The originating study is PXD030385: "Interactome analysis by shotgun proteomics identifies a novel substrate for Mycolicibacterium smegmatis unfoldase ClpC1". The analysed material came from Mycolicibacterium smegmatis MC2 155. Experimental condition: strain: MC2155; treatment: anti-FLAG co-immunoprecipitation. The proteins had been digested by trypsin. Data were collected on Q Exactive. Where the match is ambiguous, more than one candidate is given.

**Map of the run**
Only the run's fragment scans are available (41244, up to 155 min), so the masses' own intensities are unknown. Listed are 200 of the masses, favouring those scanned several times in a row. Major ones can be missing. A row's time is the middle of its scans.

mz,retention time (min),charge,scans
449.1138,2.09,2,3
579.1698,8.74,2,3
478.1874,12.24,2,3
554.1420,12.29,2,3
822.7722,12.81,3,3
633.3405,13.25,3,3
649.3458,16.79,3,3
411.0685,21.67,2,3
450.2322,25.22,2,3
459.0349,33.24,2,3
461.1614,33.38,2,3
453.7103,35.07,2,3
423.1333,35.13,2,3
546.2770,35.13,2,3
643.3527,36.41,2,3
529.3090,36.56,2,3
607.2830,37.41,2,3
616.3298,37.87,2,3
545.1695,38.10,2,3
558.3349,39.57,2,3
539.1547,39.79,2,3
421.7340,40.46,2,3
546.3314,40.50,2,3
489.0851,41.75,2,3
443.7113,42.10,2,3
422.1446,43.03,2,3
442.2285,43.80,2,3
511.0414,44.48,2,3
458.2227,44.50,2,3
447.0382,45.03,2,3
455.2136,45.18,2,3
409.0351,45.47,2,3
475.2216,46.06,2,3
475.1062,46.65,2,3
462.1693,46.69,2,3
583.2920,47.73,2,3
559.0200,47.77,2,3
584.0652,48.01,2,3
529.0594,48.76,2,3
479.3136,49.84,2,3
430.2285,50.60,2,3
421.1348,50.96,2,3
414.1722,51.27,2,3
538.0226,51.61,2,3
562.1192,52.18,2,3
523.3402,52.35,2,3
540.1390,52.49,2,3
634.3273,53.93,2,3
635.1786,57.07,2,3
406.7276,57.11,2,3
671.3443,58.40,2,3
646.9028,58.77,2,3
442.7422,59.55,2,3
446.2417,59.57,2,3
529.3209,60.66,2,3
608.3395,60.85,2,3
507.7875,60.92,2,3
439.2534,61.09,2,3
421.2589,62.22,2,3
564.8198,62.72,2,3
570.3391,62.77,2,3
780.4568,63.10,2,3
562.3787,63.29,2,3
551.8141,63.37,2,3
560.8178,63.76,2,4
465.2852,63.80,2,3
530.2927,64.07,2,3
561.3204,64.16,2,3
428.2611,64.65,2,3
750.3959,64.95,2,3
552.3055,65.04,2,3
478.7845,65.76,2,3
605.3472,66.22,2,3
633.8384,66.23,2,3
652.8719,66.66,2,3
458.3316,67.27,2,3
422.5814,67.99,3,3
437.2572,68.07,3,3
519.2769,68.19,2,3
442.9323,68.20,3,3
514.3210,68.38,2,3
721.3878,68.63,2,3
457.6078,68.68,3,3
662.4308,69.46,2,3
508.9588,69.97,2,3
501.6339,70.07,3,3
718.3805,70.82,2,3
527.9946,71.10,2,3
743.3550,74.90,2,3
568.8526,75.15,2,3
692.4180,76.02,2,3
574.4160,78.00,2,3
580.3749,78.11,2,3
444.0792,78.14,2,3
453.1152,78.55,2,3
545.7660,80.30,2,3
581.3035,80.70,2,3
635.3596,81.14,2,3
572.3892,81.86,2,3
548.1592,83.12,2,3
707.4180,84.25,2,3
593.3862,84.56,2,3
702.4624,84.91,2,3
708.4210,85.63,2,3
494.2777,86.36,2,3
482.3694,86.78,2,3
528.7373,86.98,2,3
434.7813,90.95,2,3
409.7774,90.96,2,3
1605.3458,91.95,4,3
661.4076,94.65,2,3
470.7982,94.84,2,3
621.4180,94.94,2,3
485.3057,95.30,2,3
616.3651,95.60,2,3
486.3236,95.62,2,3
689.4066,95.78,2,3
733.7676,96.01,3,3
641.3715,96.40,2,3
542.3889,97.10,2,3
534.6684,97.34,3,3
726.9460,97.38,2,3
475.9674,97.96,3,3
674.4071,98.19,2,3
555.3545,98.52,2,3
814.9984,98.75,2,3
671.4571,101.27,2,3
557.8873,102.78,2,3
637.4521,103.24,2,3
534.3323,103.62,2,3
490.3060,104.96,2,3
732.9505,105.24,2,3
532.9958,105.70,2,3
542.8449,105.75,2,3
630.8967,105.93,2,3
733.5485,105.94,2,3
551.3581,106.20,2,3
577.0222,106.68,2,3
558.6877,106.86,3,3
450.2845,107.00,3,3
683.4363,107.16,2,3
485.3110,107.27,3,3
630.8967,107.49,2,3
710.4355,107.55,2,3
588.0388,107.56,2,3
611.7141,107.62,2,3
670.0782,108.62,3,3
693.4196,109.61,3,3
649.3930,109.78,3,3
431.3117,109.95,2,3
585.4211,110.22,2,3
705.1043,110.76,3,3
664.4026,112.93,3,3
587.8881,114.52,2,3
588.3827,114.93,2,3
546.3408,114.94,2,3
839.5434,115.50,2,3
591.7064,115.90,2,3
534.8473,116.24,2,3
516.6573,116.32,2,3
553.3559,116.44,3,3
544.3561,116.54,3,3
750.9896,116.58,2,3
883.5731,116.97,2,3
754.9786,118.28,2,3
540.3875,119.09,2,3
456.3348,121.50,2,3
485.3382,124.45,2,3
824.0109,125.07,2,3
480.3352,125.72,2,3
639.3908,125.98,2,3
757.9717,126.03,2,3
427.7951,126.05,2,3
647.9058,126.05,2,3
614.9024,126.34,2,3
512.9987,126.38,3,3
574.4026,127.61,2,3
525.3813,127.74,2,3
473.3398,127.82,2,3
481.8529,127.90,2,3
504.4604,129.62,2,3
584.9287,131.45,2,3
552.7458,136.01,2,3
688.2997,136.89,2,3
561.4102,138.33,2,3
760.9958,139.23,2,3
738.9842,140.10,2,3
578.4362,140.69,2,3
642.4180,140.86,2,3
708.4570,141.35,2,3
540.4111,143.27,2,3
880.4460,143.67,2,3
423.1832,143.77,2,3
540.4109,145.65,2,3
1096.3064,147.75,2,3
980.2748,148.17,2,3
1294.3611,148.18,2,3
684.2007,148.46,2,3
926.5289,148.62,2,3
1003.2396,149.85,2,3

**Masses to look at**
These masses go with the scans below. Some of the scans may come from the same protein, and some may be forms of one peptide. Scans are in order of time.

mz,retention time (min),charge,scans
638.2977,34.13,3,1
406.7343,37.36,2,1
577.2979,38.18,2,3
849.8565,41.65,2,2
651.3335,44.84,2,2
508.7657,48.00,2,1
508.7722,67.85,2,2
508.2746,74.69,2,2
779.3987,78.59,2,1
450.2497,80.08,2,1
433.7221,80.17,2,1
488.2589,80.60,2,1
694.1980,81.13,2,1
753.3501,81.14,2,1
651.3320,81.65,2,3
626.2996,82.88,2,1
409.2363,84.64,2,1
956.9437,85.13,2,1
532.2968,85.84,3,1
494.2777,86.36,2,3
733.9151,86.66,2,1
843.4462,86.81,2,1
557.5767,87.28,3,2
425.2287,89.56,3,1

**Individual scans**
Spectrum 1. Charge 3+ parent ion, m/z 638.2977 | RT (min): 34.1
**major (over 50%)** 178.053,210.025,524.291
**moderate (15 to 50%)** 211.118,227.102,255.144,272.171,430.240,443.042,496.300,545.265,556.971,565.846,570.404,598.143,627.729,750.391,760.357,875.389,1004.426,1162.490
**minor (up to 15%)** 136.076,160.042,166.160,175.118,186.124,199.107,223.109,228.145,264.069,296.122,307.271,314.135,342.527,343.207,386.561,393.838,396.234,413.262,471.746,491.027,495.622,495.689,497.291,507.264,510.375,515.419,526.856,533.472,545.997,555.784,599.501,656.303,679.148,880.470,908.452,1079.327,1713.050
What each peak is: y1 +R at 175.118; y2 +P at 272.171; y3 +A at 343.207; y4 +S at 430.240; y5 +D at 545.265; y7 +SQ at 760.357; y8 +D at 875.389; y9 +E at 1004.426; y11 +SA at 1162.490; b2 +AR at 228.145; b4 +PA at 396.234; b5 +Q at 524.291; b7 +PE at 750.391; b9 +SA at 908.452; y2-NH3 at 255.144; y6-NH3 at 656.303; b2-NH3 at 211.118; b5-NH3 at 507.264; a5 at 496.300; internal-PE-CO at 199.107; internal-PE at 227.102; internal-PES-H2O at 296.122; internal-PES at 314.135
Possible peptides:
1) ARPAQPESAEDSQDSAPR isolated at M+1 (0.99)

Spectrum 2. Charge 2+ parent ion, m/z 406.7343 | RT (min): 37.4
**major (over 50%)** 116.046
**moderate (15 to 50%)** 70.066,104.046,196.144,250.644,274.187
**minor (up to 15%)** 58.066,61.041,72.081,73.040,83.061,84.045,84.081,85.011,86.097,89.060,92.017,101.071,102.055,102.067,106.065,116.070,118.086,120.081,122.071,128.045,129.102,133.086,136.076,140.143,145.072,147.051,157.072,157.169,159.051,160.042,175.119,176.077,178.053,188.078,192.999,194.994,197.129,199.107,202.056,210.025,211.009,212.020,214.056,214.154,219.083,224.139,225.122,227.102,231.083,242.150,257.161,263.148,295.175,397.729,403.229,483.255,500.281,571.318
What each peak is: y1 +R at 175.119; y2 +V at 274.187; y3 +E at 403.229; y4 +P at 500.281; y4++ at 250.644; y5 +A at 571.318; b2 +QL at 242.150; y2-NH3 at 257.161; y4-NH3 at 483.255; b2-H2O at 224.139; b2-NH3 at 225.122; b3-H2O at 295.175; a1 at 101.071; a2 at 214.154; prec-H2O++ at 397.729; Imm-P at 70.066; Imm-V at 72.081; Imm-E-H2O at 84.045; Imm-L/I at 86.097; Imm-E at 102.055
Possible peptides:
1) QLAPEVR (0.98)

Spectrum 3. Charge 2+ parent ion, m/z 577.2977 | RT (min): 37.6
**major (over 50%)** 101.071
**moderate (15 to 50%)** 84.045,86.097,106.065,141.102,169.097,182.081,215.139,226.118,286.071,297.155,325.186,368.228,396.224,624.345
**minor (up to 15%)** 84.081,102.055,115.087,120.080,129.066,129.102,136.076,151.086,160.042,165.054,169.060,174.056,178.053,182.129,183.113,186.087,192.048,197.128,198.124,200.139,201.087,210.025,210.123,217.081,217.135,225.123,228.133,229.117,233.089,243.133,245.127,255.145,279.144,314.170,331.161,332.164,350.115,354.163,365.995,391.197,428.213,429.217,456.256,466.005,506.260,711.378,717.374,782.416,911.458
What each peak is: y4 at 456.256; y6 +PA at 624.345; y7 +S at 711.378; y8 +A at 782.416; y9 +E at 911.458; b2 +EI at 243.133; y2-NH3 at 255.145; b2-H2O at 225.123; b3-H2O at 354.163; a1 at 102.055; a2 at 215.139; Imm-E-H2O at 84.045; Imm-L/I at 86.097
Possible peptides:
1) EIEASPAPSPR (0.99)

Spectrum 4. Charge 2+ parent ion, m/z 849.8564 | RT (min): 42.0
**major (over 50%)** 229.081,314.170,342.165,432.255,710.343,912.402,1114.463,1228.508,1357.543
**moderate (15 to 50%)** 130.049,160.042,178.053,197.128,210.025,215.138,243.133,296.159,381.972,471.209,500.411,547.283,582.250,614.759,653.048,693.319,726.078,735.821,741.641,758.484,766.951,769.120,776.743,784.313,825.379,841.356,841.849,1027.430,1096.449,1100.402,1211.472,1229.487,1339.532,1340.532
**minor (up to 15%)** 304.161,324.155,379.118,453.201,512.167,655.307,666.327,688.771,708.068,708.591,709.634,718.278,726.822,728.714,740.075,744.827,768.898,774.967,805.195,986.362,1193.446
What each peak is: y3 +REK at 432.255; y4 +D at 547.283; y5 +Y at 710.343; y6 +D at 825.379; y7 +S at 912.402; y8 +D at 1027.430; y9 +S at 1114.463; y10 +N at 1228.508; y10++ at 614.759; y11 +E at 1357.543; y12++ +I at 735.821; b2 +(+27.99)-AE at 229.081; b3 +I at 342.165; b4 +E at 471.209; y5-NH3 at 693.319; y9-H2O at 1096.449; y10-NH3 at 1211.472; y11-H2O at 1339.532; y11-NH3 at 1340.532; y12-H2O++ at 726.822; b3-H2O at 324.155; b4-H2O at 453.201; a3 at 314.170; internal-EI-CO at 215.138; internal-EI at 243.133
Possible peptides:
1) (+27.99)-AEIENSDSDYDREK (0.85)
2) something unlisted (0.15)

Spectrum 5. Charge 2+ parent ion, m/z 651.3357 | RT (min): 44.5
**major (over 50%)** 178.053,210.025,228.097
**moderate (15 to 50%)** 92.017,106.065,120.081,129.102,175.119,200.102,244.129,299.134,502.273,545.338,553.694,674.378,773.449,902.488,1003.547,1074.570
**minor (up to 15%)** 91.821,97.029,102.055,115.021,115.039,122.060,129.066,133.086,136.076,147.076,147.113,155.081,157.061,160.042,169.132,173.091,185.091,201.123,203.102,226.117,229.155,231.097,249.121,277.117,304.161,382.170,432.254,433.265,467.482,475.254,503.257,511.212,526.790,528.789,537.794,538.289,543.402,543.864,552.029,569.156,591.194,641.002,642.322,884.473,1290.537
What each peak is: y1 +R at 175.119; y2 +E at 304.161; y3 +K at 432.254; y4 +L at 545.338; y5 +E at 674.378; y6 +V at 773.449; y7 +E at 902.488; y8 +T at 1003.547; y8++ at 502.273; y9 +A at 1074.570; y9++ at 537.794; b2 +(+27.99)-AG at 157.061; b3 +A at 228.097; b4 +A at 299.134; y7-H2O at 884.473; y9-H2O++ at 528.789; b5-H2O at 382.170; b6-H2O at 511.212; a2 at 129.066; a3 at 200.102; prec-H2O++ at 642.322; internal-AT-H2O at 155.081; internal-AT at 173.091; internal-TE-CO at 203.102; internal-AAT-H2O at 226.117; internal-TE at 231.097; internal-AAT at 244.129; Imm-E at 102.055
Possible peptides:
1) (+27.99)-AGAATEVELKER (0.85)
2) something unlisted (0.15)

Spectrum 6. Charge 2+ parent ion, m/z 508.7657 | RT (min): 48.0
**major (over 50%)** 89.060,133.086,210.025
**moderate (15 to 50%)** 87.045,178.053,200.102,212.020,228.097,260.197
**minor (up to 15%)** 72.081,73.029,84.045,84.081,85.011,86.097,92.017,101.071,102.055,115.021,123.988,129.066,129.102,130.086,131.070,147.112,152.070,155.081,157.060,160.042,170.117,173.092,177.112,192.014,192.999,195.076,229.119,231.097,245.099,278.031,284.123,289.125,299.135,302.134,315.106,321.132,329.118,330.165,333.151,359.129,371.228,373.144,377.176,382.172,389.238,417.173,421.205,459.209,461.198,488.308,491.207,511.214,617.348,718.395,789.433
Against scan 5, this peptide measures about 285.14 Da lighter. Shared peaks include that scan's b2, b3 and b4. Moved by the same mass: that scan's y3 to 147.112 (y1 here), y4 to 260.197 (y2 here), y5 to 389.238 (y3 here), y6 to 488.308 (y4 here), y7 to 617.348 (y5 here).
What each peak is: y1 +K at 147.112; y2 +L at 260.197; y3 +E at 389.238; y4 +V at 488.308; y5 +E at 617.348; y6 +T at 718.395; y7 +A at 789.433; b2 +(+27.99)-AG at 157.060; b3 +A at 228.097; b4 +A at 299.135; y1-H2O at 129.102; y1-NH3 at 130.086; y3-H2O at 371.228; b5-H2O at 382.172; b6-H2O at 511.214; a2 at 129.066; a3 at 200.102; internal-ATE-H2O at 284.123; internal-ATE at 302.134; internal-TEV at 330.165; internal-TEVE at 459.209; Imm-V at 72.081; Imm-E-H2O at 84.045; Imm-K-NH3 at 84.081; Imm-L/I at 86.097; Imm-E at 102.055
Possible peptides:
1) (+27.99)-AGAATEVELK (0.85)
2) something unlisted (0.15)

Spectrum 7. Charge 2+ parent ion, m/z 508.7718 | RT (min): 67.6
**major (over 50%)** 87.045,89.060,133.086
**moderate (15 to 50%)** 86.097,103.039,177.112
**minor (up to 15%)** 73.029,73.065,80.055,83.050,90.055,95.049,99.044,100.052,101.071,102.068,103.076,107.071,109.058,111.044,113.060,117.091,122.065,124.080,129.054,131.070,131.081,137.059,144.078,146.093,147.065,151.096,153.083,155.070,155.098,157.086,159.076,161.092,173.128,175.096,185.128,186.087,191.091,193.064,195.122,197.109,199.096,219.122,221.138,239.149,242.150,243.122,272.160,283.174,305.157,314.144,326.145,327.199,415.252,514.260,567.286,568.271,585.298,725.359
What each peak is: y1 +A at 90.055; y2 +A at 161.092; b2 +SA at 159.076; b3 +L at 272.160; b5 +QN at 514.260; b6 +A at 585.298; b6-H2O at 567.286; b6-NH3 at 568.271; b8-H2O at 725.359; a2 at 131.081; Imm-L/I at 86.097; Imm-Q at 101.071
Possible peptides:
1) SALQNAASIAA (0.85)
2) something unlisted (0.15)

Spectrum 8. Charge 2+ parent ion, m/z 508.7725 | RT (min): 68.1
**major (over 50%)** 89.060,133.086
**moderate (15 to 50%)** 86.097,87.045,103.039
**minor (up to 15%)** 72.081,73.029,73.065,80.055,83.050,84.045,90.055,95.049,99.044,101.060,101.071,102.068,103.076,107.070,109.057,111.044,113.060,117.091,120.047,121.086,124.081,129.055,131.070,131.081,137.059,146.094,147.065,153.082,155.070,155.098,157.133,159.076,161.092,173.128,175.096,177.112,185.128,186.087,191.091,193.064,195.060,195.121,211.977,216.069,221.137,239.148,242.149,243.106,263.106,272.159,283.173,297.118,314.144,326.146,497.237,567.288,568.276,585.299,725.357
The same precursor as scan 7. The peaks in common include that scan's b2, b3, b6, y1 and y2.
What each peak is: y1 +A at 90.055; y2 +A at 161.092; b2 +SA at 159.076; b3 +L at 272.159; b6 +QNA at 585.299; b5-NH3 at 497.237; b6-H2O at 567.288; b6-NH3 at 568.276; b8-H2O at 725.357; a2 at 131.081; Imm-Q-NH3 at 84.045; Imm-L/I at 86.097; Imm-Q at 101.071
Possible peptides:
1) SALQNAASIAA (0.70)
2) something unlisted (0.30)

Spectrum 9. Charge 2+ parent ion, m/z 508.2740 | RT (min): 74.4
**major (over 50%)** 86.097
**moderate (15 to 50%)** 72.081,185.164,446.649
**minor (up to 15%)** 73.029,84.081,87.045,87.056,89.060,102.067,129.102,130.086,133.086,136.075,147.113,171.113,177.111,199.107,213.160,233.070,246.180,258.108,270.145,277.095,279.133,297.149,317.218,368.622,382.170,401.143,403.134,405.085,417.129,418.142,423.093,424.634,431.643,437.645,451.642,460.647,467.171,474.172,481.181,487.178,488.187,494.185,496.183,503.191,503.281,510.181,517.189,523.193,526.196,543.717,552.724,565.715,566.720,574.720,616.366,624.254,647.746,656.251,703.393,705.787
What each peak is: y1 +K at 147.113; y2 +V at 246.180; y3 +A at 317.218; y5 +AD at 503.281; y6 +L at 616.366; y7 +S at 703.393; b2 +(+27.99)-GL at 199.107; y1-H2O at 129.102; y1-NH3 at 130.086; b4-H2O at 382.170; a2 at 171.113; internal-ADA at 258.108; Imm-V at 72.081; Imm-K-NH3 at 84.081; Imm-L/I at 86.097; Imm-N at 87.056
Possible peptides:
1) (+27.99)-GLNSLADAVK (0.75)
2) something unlisted (0.25)

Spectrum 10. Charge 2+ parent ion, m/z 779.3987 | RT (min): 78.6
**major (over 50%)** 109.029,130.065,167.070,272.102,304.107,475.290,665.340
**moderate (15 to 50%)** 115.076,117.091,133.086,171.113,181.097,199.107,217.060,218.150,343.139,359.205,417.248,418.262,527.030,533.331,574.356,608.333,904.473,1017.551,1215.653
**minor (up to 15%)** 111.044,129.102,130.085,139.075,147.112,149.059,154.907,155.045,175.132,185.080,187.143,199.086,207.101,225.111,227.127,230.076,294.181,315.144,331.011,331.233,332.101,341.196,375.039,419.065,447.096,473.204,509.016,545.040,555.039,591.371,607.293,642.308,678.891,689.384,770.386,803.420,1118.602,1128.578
What each peak is: y1 +K at 147.112; y2 +A at 218.150; y3 +I at 331.233; y4 +S at 418.262; y6 +GV at 574.356; y7 +D at 689.384; y8 +N at 803.420; y9 +T at 904.473; y10 +I at 1017.551; y11 +T at 1118.602; y12 +P at 1215.653; y12++ at 608.333; b2 +(+27.99)-WG at 272.102; b3 +A at 343.139; y1-H2O at 129.102; y1-NH3 at 130.085; a3 at 315.144; prec-H2O++ at 770.386; internal-PTITND at 642.308
Possible peptides:
1) (+27.99)-WGAPTITNDGVSIAK (0.90)

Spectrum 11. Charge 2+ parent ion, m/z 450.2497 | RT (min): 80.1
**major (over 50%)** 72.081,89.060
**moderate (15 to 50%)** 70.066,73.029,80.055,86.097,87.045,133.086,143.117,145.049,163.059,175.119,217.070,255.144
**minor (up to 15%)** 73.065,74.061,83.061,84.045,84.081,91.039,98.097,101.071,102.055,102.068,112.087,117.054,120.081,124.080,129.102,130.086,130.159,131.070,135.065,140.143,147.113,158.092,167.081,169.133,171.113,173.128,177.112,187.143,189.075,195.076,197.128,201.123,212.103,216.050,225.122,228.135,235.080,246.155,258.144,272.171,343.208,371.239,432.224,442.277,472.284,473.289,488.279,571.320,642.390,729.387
What each peak is: y1 +R at 175.119; y2 +P at 272.171; y3 +A at 343.208; y4 +V at 442.277; y6 +TV at 642.390; y1-NH3 at 158.092; y2-NH3 at 255.144; a1 at 101.071; Imm-P at 70.066; Imm-V at 72.081; Imm-T at 74.061; Imm-E-H2O at 84.045; Imm-E at 102.055; Imm-R-NH3 at 112.087
Possible peptides:
1) QETVVAPR (0.99)

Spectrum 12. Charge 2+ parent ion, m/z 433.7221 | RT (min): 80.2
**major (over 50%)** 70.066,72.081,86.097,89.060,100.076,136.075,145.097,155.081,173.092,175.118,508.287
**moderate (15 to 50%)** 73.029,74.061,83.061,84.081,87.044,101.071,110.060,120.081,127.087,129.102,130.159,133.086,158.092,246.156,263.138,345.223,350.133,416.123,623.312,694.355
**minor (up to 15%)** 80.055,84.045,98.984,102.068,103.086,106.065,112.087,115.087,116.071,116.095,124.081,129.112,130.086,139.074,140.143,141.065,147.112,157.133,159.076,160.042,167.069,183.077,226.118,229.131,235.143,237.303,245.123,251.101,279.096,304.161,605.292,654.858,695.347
What each peak is: y1 +R at 175.118; y2 +A at 246.156; y3 +V at 345.223; y4 +Y at 508.287; y5 +D at 623.312; y6 +A at 694.355; b2 +AT at 173.092; y1-NH3 at 158.092; y2-NH3 at 229.131; b2-H2O at 155.081; b3-H2O at 226.118; a2 at 145.097; internal-YV-CO at 235.143; internal-DY-CO at 251.101; internal-YV at 263.138; internal-DY at 279.096; internal-ADY at 350.133; Imm-V at 72.081; Imm-T at 74.061; Imm-R-NH3 at 112.087; Imm-R at 129.112; Imm-Y at 136.075
Possible peptides:
1) ATADYVAR (0.99)

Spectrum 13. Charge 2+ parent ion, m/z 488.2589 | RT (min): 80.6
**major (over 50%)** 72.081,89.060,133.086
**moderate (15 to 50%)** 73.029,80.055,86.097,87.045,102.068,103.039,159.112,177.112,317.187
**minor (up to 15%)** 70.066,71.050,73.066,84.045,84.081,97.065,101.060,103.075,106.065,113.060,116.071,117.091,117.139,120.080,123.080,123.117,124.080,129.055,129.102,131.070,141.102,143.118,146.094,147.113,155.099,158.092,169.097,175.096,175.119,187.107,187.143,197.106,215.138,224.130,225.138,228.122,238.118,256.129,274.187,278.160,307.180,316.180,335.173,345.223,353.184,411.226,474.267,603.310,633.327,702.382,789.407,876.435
What each peak is: y1 +R at 175.119; y2 +V at 274.187; y3 +A at 345.223; y4 +E at 474.267; y5 +E at 603.310; y6 +V at 702.382; y7 +S at 789.407; y8 +S at 876.435; b2 +VS at 187.107; y1-NH3 at 158.092; b2-H2O at 169.097; b3-H2O at 256.129; a2 at 159.112; Imm-V at 72.081; Imm-E-H2O at 84.045
Possible peptides:
1) VSSVEEAVR (0.99)

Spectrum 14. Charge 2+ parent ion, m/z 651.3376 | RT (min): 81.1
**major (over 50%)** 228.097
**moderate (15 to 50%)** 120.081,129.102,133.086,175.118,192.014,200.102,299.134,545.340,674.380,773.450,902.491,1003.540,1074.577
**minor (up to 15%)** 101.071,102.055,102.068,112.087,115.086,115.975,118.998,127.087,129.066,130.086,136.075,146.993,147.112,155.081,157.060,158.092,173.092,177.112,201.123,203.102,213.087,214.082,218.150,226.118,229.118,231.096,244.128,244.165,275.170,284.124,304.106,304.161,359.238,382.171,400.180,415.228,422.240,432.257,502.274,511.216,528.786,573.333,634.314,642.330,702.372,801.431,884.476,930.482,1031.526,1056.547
Same precursor as scan 5, but 37 min later. Recurring here: that scan's y3, y4, y5, y6, y7, y8, y8++ and y9.
What each peak is: y1 +R at 175.118; y2 +E at 304.161; y3 +K at 432.257; y4 +L at 545.340; y5 +E at 674.380; y6 +V at 773.450; y7 +E at 902.491; y8 +T at 1003.540; y8++ at 502.274; y9 +A at 1074.577; b2 +(+27.99)-AG at 157.060; b3 +A at 228.097; b4 +A at 299.134; b5 +T at 400.180; y1-NH3 at 158.092; y3-NH3 at 415.228; y7-H2O at 884.476; y9-H2O++ at 528.786; b5-H2O at 382.171; b6-H2O at 511.216; a2 at 129.066; a3 at 200.102; prec-H2O++ at 642.330; internal-AT-H2O at 155.081; internal-AT at 173.092; internal-EV-CO at 201.123; internal-TE-CO at 203.102; internal-TE-H2O at 213.087; internal-AAT-H2O at 226.118; internal-EV at 229.118; internal-TE at 231.096; internal-AAT at 244.128; Imm-E at 102.055; Imm-R-NH3 at 112.087
Possible peptides:
1) (+27.99)-AGAATEVELKER (0.90)

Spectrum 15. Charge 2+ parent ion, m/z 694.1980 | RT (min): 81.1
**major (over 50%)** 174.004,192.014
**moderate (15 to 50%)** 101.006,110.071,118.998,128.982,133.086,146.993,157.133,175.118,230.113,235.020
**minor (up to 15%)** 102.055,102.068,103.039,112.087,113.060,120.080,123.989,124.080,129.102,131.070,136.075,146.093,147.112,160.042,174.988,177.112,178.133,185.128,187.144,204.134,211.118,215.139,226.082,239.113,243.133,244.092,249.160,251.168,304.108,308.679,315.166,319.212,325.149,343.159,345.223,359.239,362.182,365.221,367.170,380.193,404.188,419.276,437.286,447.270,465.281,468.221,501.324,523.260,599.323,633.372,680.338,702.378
What each peak is: none made
Possible peptides: no reliable match

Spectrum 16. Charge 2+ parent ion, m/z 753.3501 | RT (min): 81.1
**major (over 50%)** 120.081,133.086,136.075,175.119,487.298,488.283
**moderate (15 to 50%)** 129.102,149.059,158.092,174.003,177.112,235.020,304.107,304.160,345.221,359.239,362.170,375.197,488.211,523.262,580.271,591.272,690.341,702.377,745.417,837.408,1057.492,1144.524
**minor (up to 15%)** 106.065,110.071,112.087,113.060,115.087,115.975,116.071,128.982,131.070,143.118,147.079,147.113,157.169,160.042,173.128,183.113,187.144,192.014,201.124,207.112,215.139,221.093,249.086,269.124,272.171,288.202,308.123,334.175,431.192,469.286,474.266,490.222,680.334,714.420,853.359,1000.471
What each peak is: y1 +R at 175.119; y2 +E at 304.160; y3 +A at 375.197; y4 +D at 490.222; y5 +T at 591.272; y6 +V at 690.341; y7 +F at 837.408; y8 +Y at 1000.471; y9 +G at 1057.492; y10 +S at 1144.524; b2 +(+27.99)-GY at 249.086; b3 +I at 362.170; y1-NH3 at 158.092; b4-H2O at 431.192; b5-H2O at 488.211; a2 at 221.093; a3 at 334.175; internal-IS-CO at 173.128; internal-IS-H2O at 183.113; internal-IS at 201.124; internal-SGY at 308.123; Imm-R-NH3 at 112.087; Imm-F at 120.081; Imm-Y at 136.075
Possible peptides:
1) (+27.99)-GYISGYFVTDAER (0.85)
2) something unlisted (0.15)

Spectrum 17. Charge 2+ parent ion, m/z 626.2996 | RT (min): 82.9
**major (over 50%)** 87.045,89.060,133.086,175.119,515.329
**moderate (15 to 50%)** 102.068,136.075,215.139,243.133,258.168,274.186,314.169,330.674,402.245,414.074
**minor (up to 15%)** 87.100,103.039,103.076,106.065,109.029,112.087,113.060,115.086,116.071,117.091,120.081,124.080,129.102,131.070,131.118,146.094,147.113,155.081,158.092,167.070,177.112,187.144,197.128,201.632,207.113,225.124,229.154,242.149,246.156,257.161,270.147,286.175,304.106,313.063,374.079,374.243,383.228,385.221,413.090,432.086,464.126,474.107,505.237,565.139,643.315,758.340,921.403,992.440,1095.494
What each peak is: y1 +R at 175.119; y5++ at 330.674; y8++ +AYD at 505.237; b2 +(+27.99)-TI at 243.133; b3 +A at 314.169; y1-NH3 at 158.092; y5-NH3 at 643.315; y6-NH3 at 758.340; y7-NH3 at 921.403; y8-NH3 at 992.440; b2-H2O at 225.124; a2 at 215.139; a3 at 286.175; Imm-R-NH3 at 112.087; Imm-Y at 136.075
Possible peptides:
1) (+27.99)-TIAYDEEARR (0.40)
2) something unlisted (0.60)

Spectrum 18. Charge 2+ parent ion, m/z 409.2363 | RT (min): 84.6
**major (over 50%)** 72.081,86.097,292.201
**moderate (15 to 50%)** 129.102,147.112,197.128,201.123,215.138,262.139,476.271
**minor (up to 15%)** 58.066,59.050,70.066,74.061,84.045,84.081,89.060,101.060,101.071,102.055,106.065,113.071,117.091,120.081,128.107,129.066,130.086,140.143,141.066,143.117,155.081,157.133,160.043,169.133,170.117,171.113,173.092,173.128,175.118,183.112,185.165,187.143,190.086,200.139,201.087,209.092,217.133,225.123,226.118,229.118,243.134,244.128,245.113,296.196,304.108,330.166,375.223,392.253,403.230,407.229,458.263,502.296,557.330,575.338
What each peak is: y1 +K at 147.112; y2 +D at 262.139; y3 +L at 375.223; y4 +T at 476.271; y5 +V at 575.338; b2 +EL at 243.134; y1-H2O at 129.102; y1-NH3 at 130.086; y2-H2O at 244.128; y2-NH3 at 245.113; y4-H2O at 458.263; y5-H2O at 557.330; b2-H2O at 225.123; a1 at 102.055; a2 at 215.138; internal-VT-CO at 173.128; internal-VT-H2O at 183.112; internal-VT at 201.123; internal-LD at 229.118; internal-TLD at 330.166; Imm-V at 72.081; Imm-T at 74.061; Imm-E-H2O at 84.045; Imm-K-NH3 at 84.081; Imm-L/I at 86.097
Possible peptides:
1) ELVTLDK (0.99)

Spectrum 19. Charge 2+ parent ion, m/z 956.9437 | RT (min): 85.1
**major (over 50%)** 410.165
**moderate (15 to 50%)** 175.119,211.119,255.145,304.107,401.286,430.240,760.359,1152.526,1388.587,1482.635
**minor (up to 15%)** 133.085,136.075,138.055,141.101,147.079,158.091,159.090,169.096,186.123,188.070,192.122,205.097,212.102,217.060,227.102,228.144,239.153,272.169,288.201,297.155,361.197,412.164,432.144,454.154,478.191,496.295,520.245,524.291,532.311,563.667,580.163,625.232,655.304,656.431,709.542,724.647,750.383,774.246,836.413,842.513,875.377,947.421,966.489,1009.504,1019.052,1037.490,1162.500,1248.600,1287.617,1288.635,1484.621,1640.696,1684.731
What each peak is: y1 +R at 175.119; y2 +P at 272.169; y4 +SA at 430.240; y7 +SQD at 760.359; y8 +D at 875.377; y11 +SAE at 1162.500; y13 +PE at 1388.587; y16 +PAQ at 1684.731; b2 +AR at 228.144; b5 +PAQ at 524.291; b7 +PE at 750.383; b10 +SAE at 1037.490; b11 +D at 1152.526; b14 +SQD at 1482.635; b16 +SA at 1640.696; y1-NH3 at 158.091; y2-NH3 at 255.145; y6-H2O at 655.304; b2-NH3 at 211.119; a5 at 496.295; a10 at 1009.504; prec-H2O++ at 947.421; internal-PA-CO at 141.101; internal-PA at 169.096; internal-PE at 227.102; internal-PAQ at 297.155
Possible peptides:
1) ARPAQPESAEDSQDSAPR isolated at M+1 (0.90)

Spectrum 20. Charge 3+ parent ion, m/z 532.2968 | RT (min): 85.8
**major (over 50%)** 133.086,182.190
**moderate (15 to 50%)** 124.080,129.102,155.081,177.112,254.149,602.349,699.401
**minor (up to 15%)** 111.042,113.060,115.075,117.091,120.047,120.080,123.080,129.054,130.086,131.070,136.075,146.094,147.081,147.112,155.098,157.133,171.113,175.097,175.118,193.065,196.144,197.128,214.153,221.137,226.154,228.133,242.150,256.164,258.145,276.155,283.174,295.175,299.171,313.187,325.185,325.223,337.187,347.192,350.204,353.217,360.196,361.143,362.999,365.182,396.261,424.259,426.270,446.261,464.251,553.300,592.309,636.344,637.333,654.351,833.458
What each peak is: y1 +K at 147.112; y2 +E at 276.155; y3 +A at 347.192; y4 +V at 446.261; y6 +GV at 602.349; y7 +P at 699.401; y7++ at 350.204; b2 +QI at 242.150; b3 +A at 313.187; b4 +L at 426.270; b7 +NGG at 654.351; y1-H2O at 129.102; y1-NH3 at 130.086; y2-H2O at 258.145; b3-H2O at 295.175; b7-H2O at 636.344; b7-NH3 at 637.333; a2 at 214.153; internal-GGL at 228.133; internal-PGV at 254.149; internal-GVV at 256.164; internal-ALN at 299.171; internal-PGVV at 353.217; internal-PGVVAE at 553.300
Possible peptides:
1) QIALNGGLEPGVVAEK (0.99)

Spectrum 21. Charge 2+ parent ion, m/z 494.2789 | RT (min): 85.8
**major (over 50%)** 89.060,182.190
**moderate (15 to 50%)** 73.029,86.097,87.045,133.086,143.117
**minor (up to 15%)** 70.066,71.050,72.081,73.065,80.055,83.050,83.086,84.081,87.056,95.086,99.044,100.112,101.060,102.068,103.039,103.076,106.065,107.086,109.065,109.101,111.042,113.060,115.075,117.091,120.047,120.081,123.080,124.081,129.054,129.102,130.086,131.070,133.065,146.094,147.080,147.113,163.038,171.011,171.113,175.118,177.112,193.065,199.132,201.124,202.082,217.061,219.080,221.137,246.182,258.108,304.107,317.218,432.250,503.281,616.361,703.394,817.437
What each peak is: y1 +K at 147.113; y2 +V at 246.182; y3 +A at 317.218; y4 +D at 432.250; y5 +A at 503.281; y6 +L at 616.361; y7 +S at 703.394; y8 +N at 817.437; b2 +GL at 171.113; y1-H2O at 129.102; y1-NH3 at 130.086; a2 at 143.117; Imm-V at 72.081; Imm-K-NH3 at 84.081; Imm-L/I at 86.097; Imm-N at 87.056
Possible peptides:
1) GLNSLADAVK (0.99)

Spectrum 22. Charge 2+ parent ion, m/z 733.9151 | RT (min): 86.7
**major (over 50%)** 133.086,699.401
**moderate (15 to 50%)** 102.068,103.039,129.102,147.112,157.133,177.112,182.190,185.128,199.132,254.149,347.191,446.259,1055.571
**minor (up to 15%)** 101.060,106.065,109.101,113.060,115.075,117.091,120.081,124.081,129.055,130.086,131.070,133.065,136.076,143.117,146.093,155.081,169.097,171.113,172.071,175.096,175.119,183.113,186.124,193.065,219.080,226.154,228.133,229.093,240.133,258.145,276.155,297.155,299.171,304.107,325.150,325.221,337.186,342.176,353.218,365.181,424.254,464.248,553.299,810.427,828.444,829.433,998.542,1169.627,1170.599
Compared with scan 20, the neutral mass is about 128.05 Da lighter. Recurring here: scan 20's y1, y2, y3, y4 and y7. Shifted by that mass: scan 20's b3 to 185.128 (b2 here).
What each peak is: y1 +K at 147.112; y2 +E at 276.155; y3 +A at 347.191; y4 +V at 446.259; y7 +PGV at 699.401; y8 +E at 828.444; y10 +GL at 998.542; y11 +G at 1055.571; b2 +IA at 185.128; y1-H2O at 129.102; y1-NH3 at 130.086; y2-H2O at 258.145; y8-H2O at 810.427; a2 at 157.133; internal-GGL at 228.133; internal-NGG at 229.093; internal-PGV at 254.149; internal-ALN at 299.171; internal-LNGG at 342.176; internal-PGVV at 353.218; internal-PGVVA at 424.254; internal-PGVVAE at 553.299
Possible peptides:
1) IALNGGLEPGVVAEK (0.99)

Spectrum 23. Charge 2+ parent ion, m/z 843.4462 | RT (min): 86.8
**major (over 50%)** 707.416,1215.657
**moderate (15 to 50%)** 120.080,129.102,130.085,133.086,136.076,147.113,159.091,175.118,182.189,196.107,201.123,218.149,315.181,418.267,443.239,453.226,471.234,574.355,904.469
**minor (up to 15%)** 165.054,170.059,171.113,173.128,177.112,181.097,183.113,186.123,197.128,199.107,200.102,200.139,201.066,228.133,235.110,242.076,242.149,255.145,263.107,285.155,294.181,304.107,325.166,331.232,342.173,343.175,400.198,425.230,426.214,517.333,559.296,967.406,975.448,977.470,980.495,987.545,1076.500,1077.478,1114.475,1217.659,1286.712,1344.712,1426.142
Relative to scan 10, this peptide measures about 128.10 Da heavier. The peaks in common include scan 10's y1, y2, y3, y4, y6, y9 and y12. Moved by the same mass: that scan's b2 to 400.198 (b3 here), b3 to 471.234 (b4 here).
What each peak is: y1 +K at 147.113; y2 +A at 218.149; y3 +I at 331.232; y4 +S at 418.267; y5 +V at 517.333; y6 +G at 574.355; y9 +TND at 904.469; y12 +PTI at 1215.657; y13 +A at 1286.712; b2 +(+27.99)-KW at 343.175; b3 +G at 400.198; b4 +A at 471.234; y1-NH3 at 130.085; y2-H2O at 200.139; y2-NH3 at 201.123; b2-H2O at 325.166; b4-H2O at 453.226; b9-NH3 at 980.495; a1 at 129.102; a2 at 315.181; a4 at 443.239; Imm-W at 159.091
Possible peptides:
1) (+27.99)-KWGAPTITNDGVSIAK (0.85)
2) something unlisted (0.15)

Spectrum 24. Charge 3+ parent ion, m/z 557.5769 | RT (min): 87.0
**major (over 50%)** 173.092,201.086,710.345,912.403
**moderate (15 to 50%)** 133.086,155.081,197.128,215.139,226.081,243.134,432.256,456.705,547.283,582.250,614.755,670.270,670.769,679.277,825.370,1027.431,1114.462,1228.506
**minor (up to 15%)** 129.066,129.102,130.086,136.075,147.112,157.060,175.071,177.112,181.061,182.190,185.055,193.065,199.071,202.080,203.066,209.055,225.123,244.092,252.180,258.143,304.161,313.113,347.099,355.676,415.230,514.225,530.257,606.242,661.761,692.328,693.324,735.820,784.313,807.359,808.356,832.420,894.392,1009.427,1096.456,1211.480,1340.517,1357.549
Relative to scan 4, this peptide measures about 27.99 Da lighter. Shared peaks include that scan's y6, y7, y8, y9, y10, y10++, y11 and y12++. Shifted by that mass: scan 4's b2 to 201.086.
What each peak is: y1 +K at 147.112; y3 +RE at 432.256; y4 +D at 547.283; y5 +Y at 710.345; y5++ at 355.676; y6 +D at 825.370; y7 +S at 912.403; y7++ at 456.705; y8 +D at 1027.431; y9 +S at 1114.462; y10 +N at 1228.506; y10++ at 614.755; y11 +E at 1357.549; y11++ at 679.277; y12++ +I at 735.820; b2 +AE at 201.086; y1-H2O at 129.102; y1-NH3 at 130.086; y2-H2O at 258.143; y3-NH3 at 415.230; y4-NH3 at 530.257; y5-H2O at 692.328; y5-NH3 at 693.324; y6-H2O at 807.359; y7-H2O at 894.392; y8-H2O at 1009.427; y9-H2O at 1096.456; y10-NH3 at 1211.480; y10-NH3++ at 606.242; y11-NH3 at 1340.517; y11-H2O++ at 670.270; y11-NH3++ at 670.769; a2 at 173.092; internal-SD-CO at 175.071; internal-SD-H2O at 185.055; internal-NS at 202.080; internal-SD at 203.066; internal-EI-CO at 215.139; internal-EI-H2O at 225.123; internal-EN-H2O at 226.081; internal-EI at 243.134; internal-EN at 244.092; Imm-Y at 136.075
Possible peptides:
1) AEIENSDSDYDREK (0.99)

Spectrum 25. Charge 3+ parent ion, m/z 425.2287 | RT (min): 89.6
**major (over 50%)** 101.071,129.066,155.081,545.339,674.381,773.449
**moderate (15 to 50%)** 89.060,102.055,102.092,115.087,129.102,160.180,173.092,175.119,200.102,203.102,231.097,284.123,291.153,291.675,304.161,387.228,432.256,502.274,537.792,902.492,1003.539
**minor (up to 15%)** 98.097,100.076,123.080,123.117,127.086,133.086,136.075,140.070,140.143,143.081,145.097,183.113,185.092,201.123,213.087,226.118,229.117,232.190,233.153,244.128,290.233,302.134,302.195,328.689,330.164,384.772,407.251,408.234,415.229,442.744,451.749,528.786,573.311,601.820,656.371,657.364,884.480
Against scan 5, this peptide measures about 27.99 Da lighter. Shared peaks include scan 5's y3, y4, y5, y6, y7, y8, y8++ and y9++. Shifted by that mass: scan 5's b2 to 129.066, b3 to 200.102.
What each peak is: y1 +R at 175.119; y2 +E at 304.161; y3 +K at 432.256; y4 +L at 545.339; y5 +E at 674.381; y6 +V at 773.449; y6++ at 387.228; y7 +E at 902.492; y7++ at 451.749; y8 +T at 1003.539; y8++ at 502.274; y9++ +A at 537.792; y10++ +A at 573.311; y11++ +G at 601.820; b2 +AG at 129.066; b3 +A at 200.102; y3-NH3 at 415.229; y5-H2O at 656.371; y5-H2O++ at 328.689; y7-H2O at 884.480; y7-H2O++ at 442.744; y9-H2O++ at 528.786; a2 at 101.071; internal-AA-CO at 115.087; internal-AA at 143.081; internal-AT-CO at 145.097; internal-AT-H2O at 155.081; internal-AT at 173.092; internal-EV-CO at 201.123; internal-TE-CO at 203.102; internal-TE-H2O at 213.087; internal-AAT-H2O at 226.118; internal-EV at 229.117; internal-TE at 231.097; internal-AAT at 244.128; internal-ATE-H2O at 284.123; internal-ATE at 302.134; internal-TEV at 330.164; Imm-E at 102.055
Possible peptides:
1) AGAATEVELKER (0.99)

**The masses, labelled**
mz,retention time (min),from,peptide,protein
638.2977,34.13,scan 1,ARPAQPESAEDSQDSAPR isolated at M+1,Tetratricopeptide TPR_4 (I7G3J3)
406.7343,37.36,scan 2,QLAPEVR,Tetratricopeptide TPR_4 (I7G3J3)
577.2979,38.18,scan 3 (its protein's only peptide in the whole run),EIEASPAPSPR,DUF1542 domain-containing protein (A0R1A4) (rests on one peptide)
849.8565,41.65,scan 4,(+27.99)-AEIENSDSDYDREK,groEL2
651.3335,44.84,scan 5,(+27.99)-AGAATEVELKER,groEL2
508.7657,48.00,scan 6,(+27.99)-AGAATEVELK,groEL2
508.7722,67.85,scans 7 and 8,SALQNAASIAA,groEL2
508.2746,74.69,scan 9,(+27.99)-GLNSLADAVK (uncertain),"groEL2, if the peptide is right"
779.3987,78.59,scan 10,(+27.99)-WGAPTITNDGVSIAK,groEL2
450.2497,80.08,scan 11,QETVVAPR,Aldehyde dehydrogenase (A0QQV4)
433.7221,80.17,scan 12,ATADYVAR,Tetratricopeptide TPR_4 (I7G3J3)
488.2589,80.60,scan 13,VSSVEEAVR,Aldehyde dehydrogenase (A0QQV4)
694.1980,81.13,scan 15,unassigned,-
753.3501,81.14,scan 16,(+27.99)-GYISGYFVTDAER,groEL2
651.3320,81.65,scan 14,(+27.99)-AGAATEVELKER,groEL2
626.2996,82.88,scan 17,(+27.99)-TIAYDEEARR (only a guess),"groEL2, if the peptide is right"
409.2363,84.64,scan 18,ELVTLDK,Tetratricopeptide TPR_4 (I7G3J3)
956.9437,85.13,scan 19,ARPAQPESAEDSQDSAPR isolated at M+1,Tetratricopeptide TPR_4 (I7G3J3)
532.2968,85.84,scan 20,QIALNGGLEPGVVAEK,groEL2
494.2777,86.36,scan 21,GLNSLADAVK,groEL2
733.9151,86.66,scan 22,IALNGGLEPGVVAEK,groEL2
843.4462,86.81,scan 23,(+27.99)-KWGAPTITNDGVSIAK,groEL2
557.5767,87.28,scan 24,AEIENSDSDYDREK,groEL2
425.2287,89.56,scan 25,AGAATEVELKER,groEL2

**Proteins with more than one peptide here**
- Scans 1, 2, 12, 18 and 19: 4 peptides of Tetratricopeptide TPR_4 (MSMEI_3665, I7G3J3). These scans cover residues 97-114, 123-129 and 131-145 of its 329 residues.
- Scans 4, 5, 6, 7, 10, 14, 16, 20, 21, 22, 23, 24 and 25: 10 peptides of Chaperonin GroEL 2 (groEL2, A0QQU5). These scans cover residues 18-27, 42-57, 196-208, 349-362, 379-390, 450-465 and 499-509 of its 541 residues. Scans 8, 9 and 17 may belong here too.
- Scans 11 and 13: 2 peptides of Aldehyde dehydrogenase (MSMEG_0889, A0QQV4). These scans cover residues 384-392 and 465-472 of its 509 residues.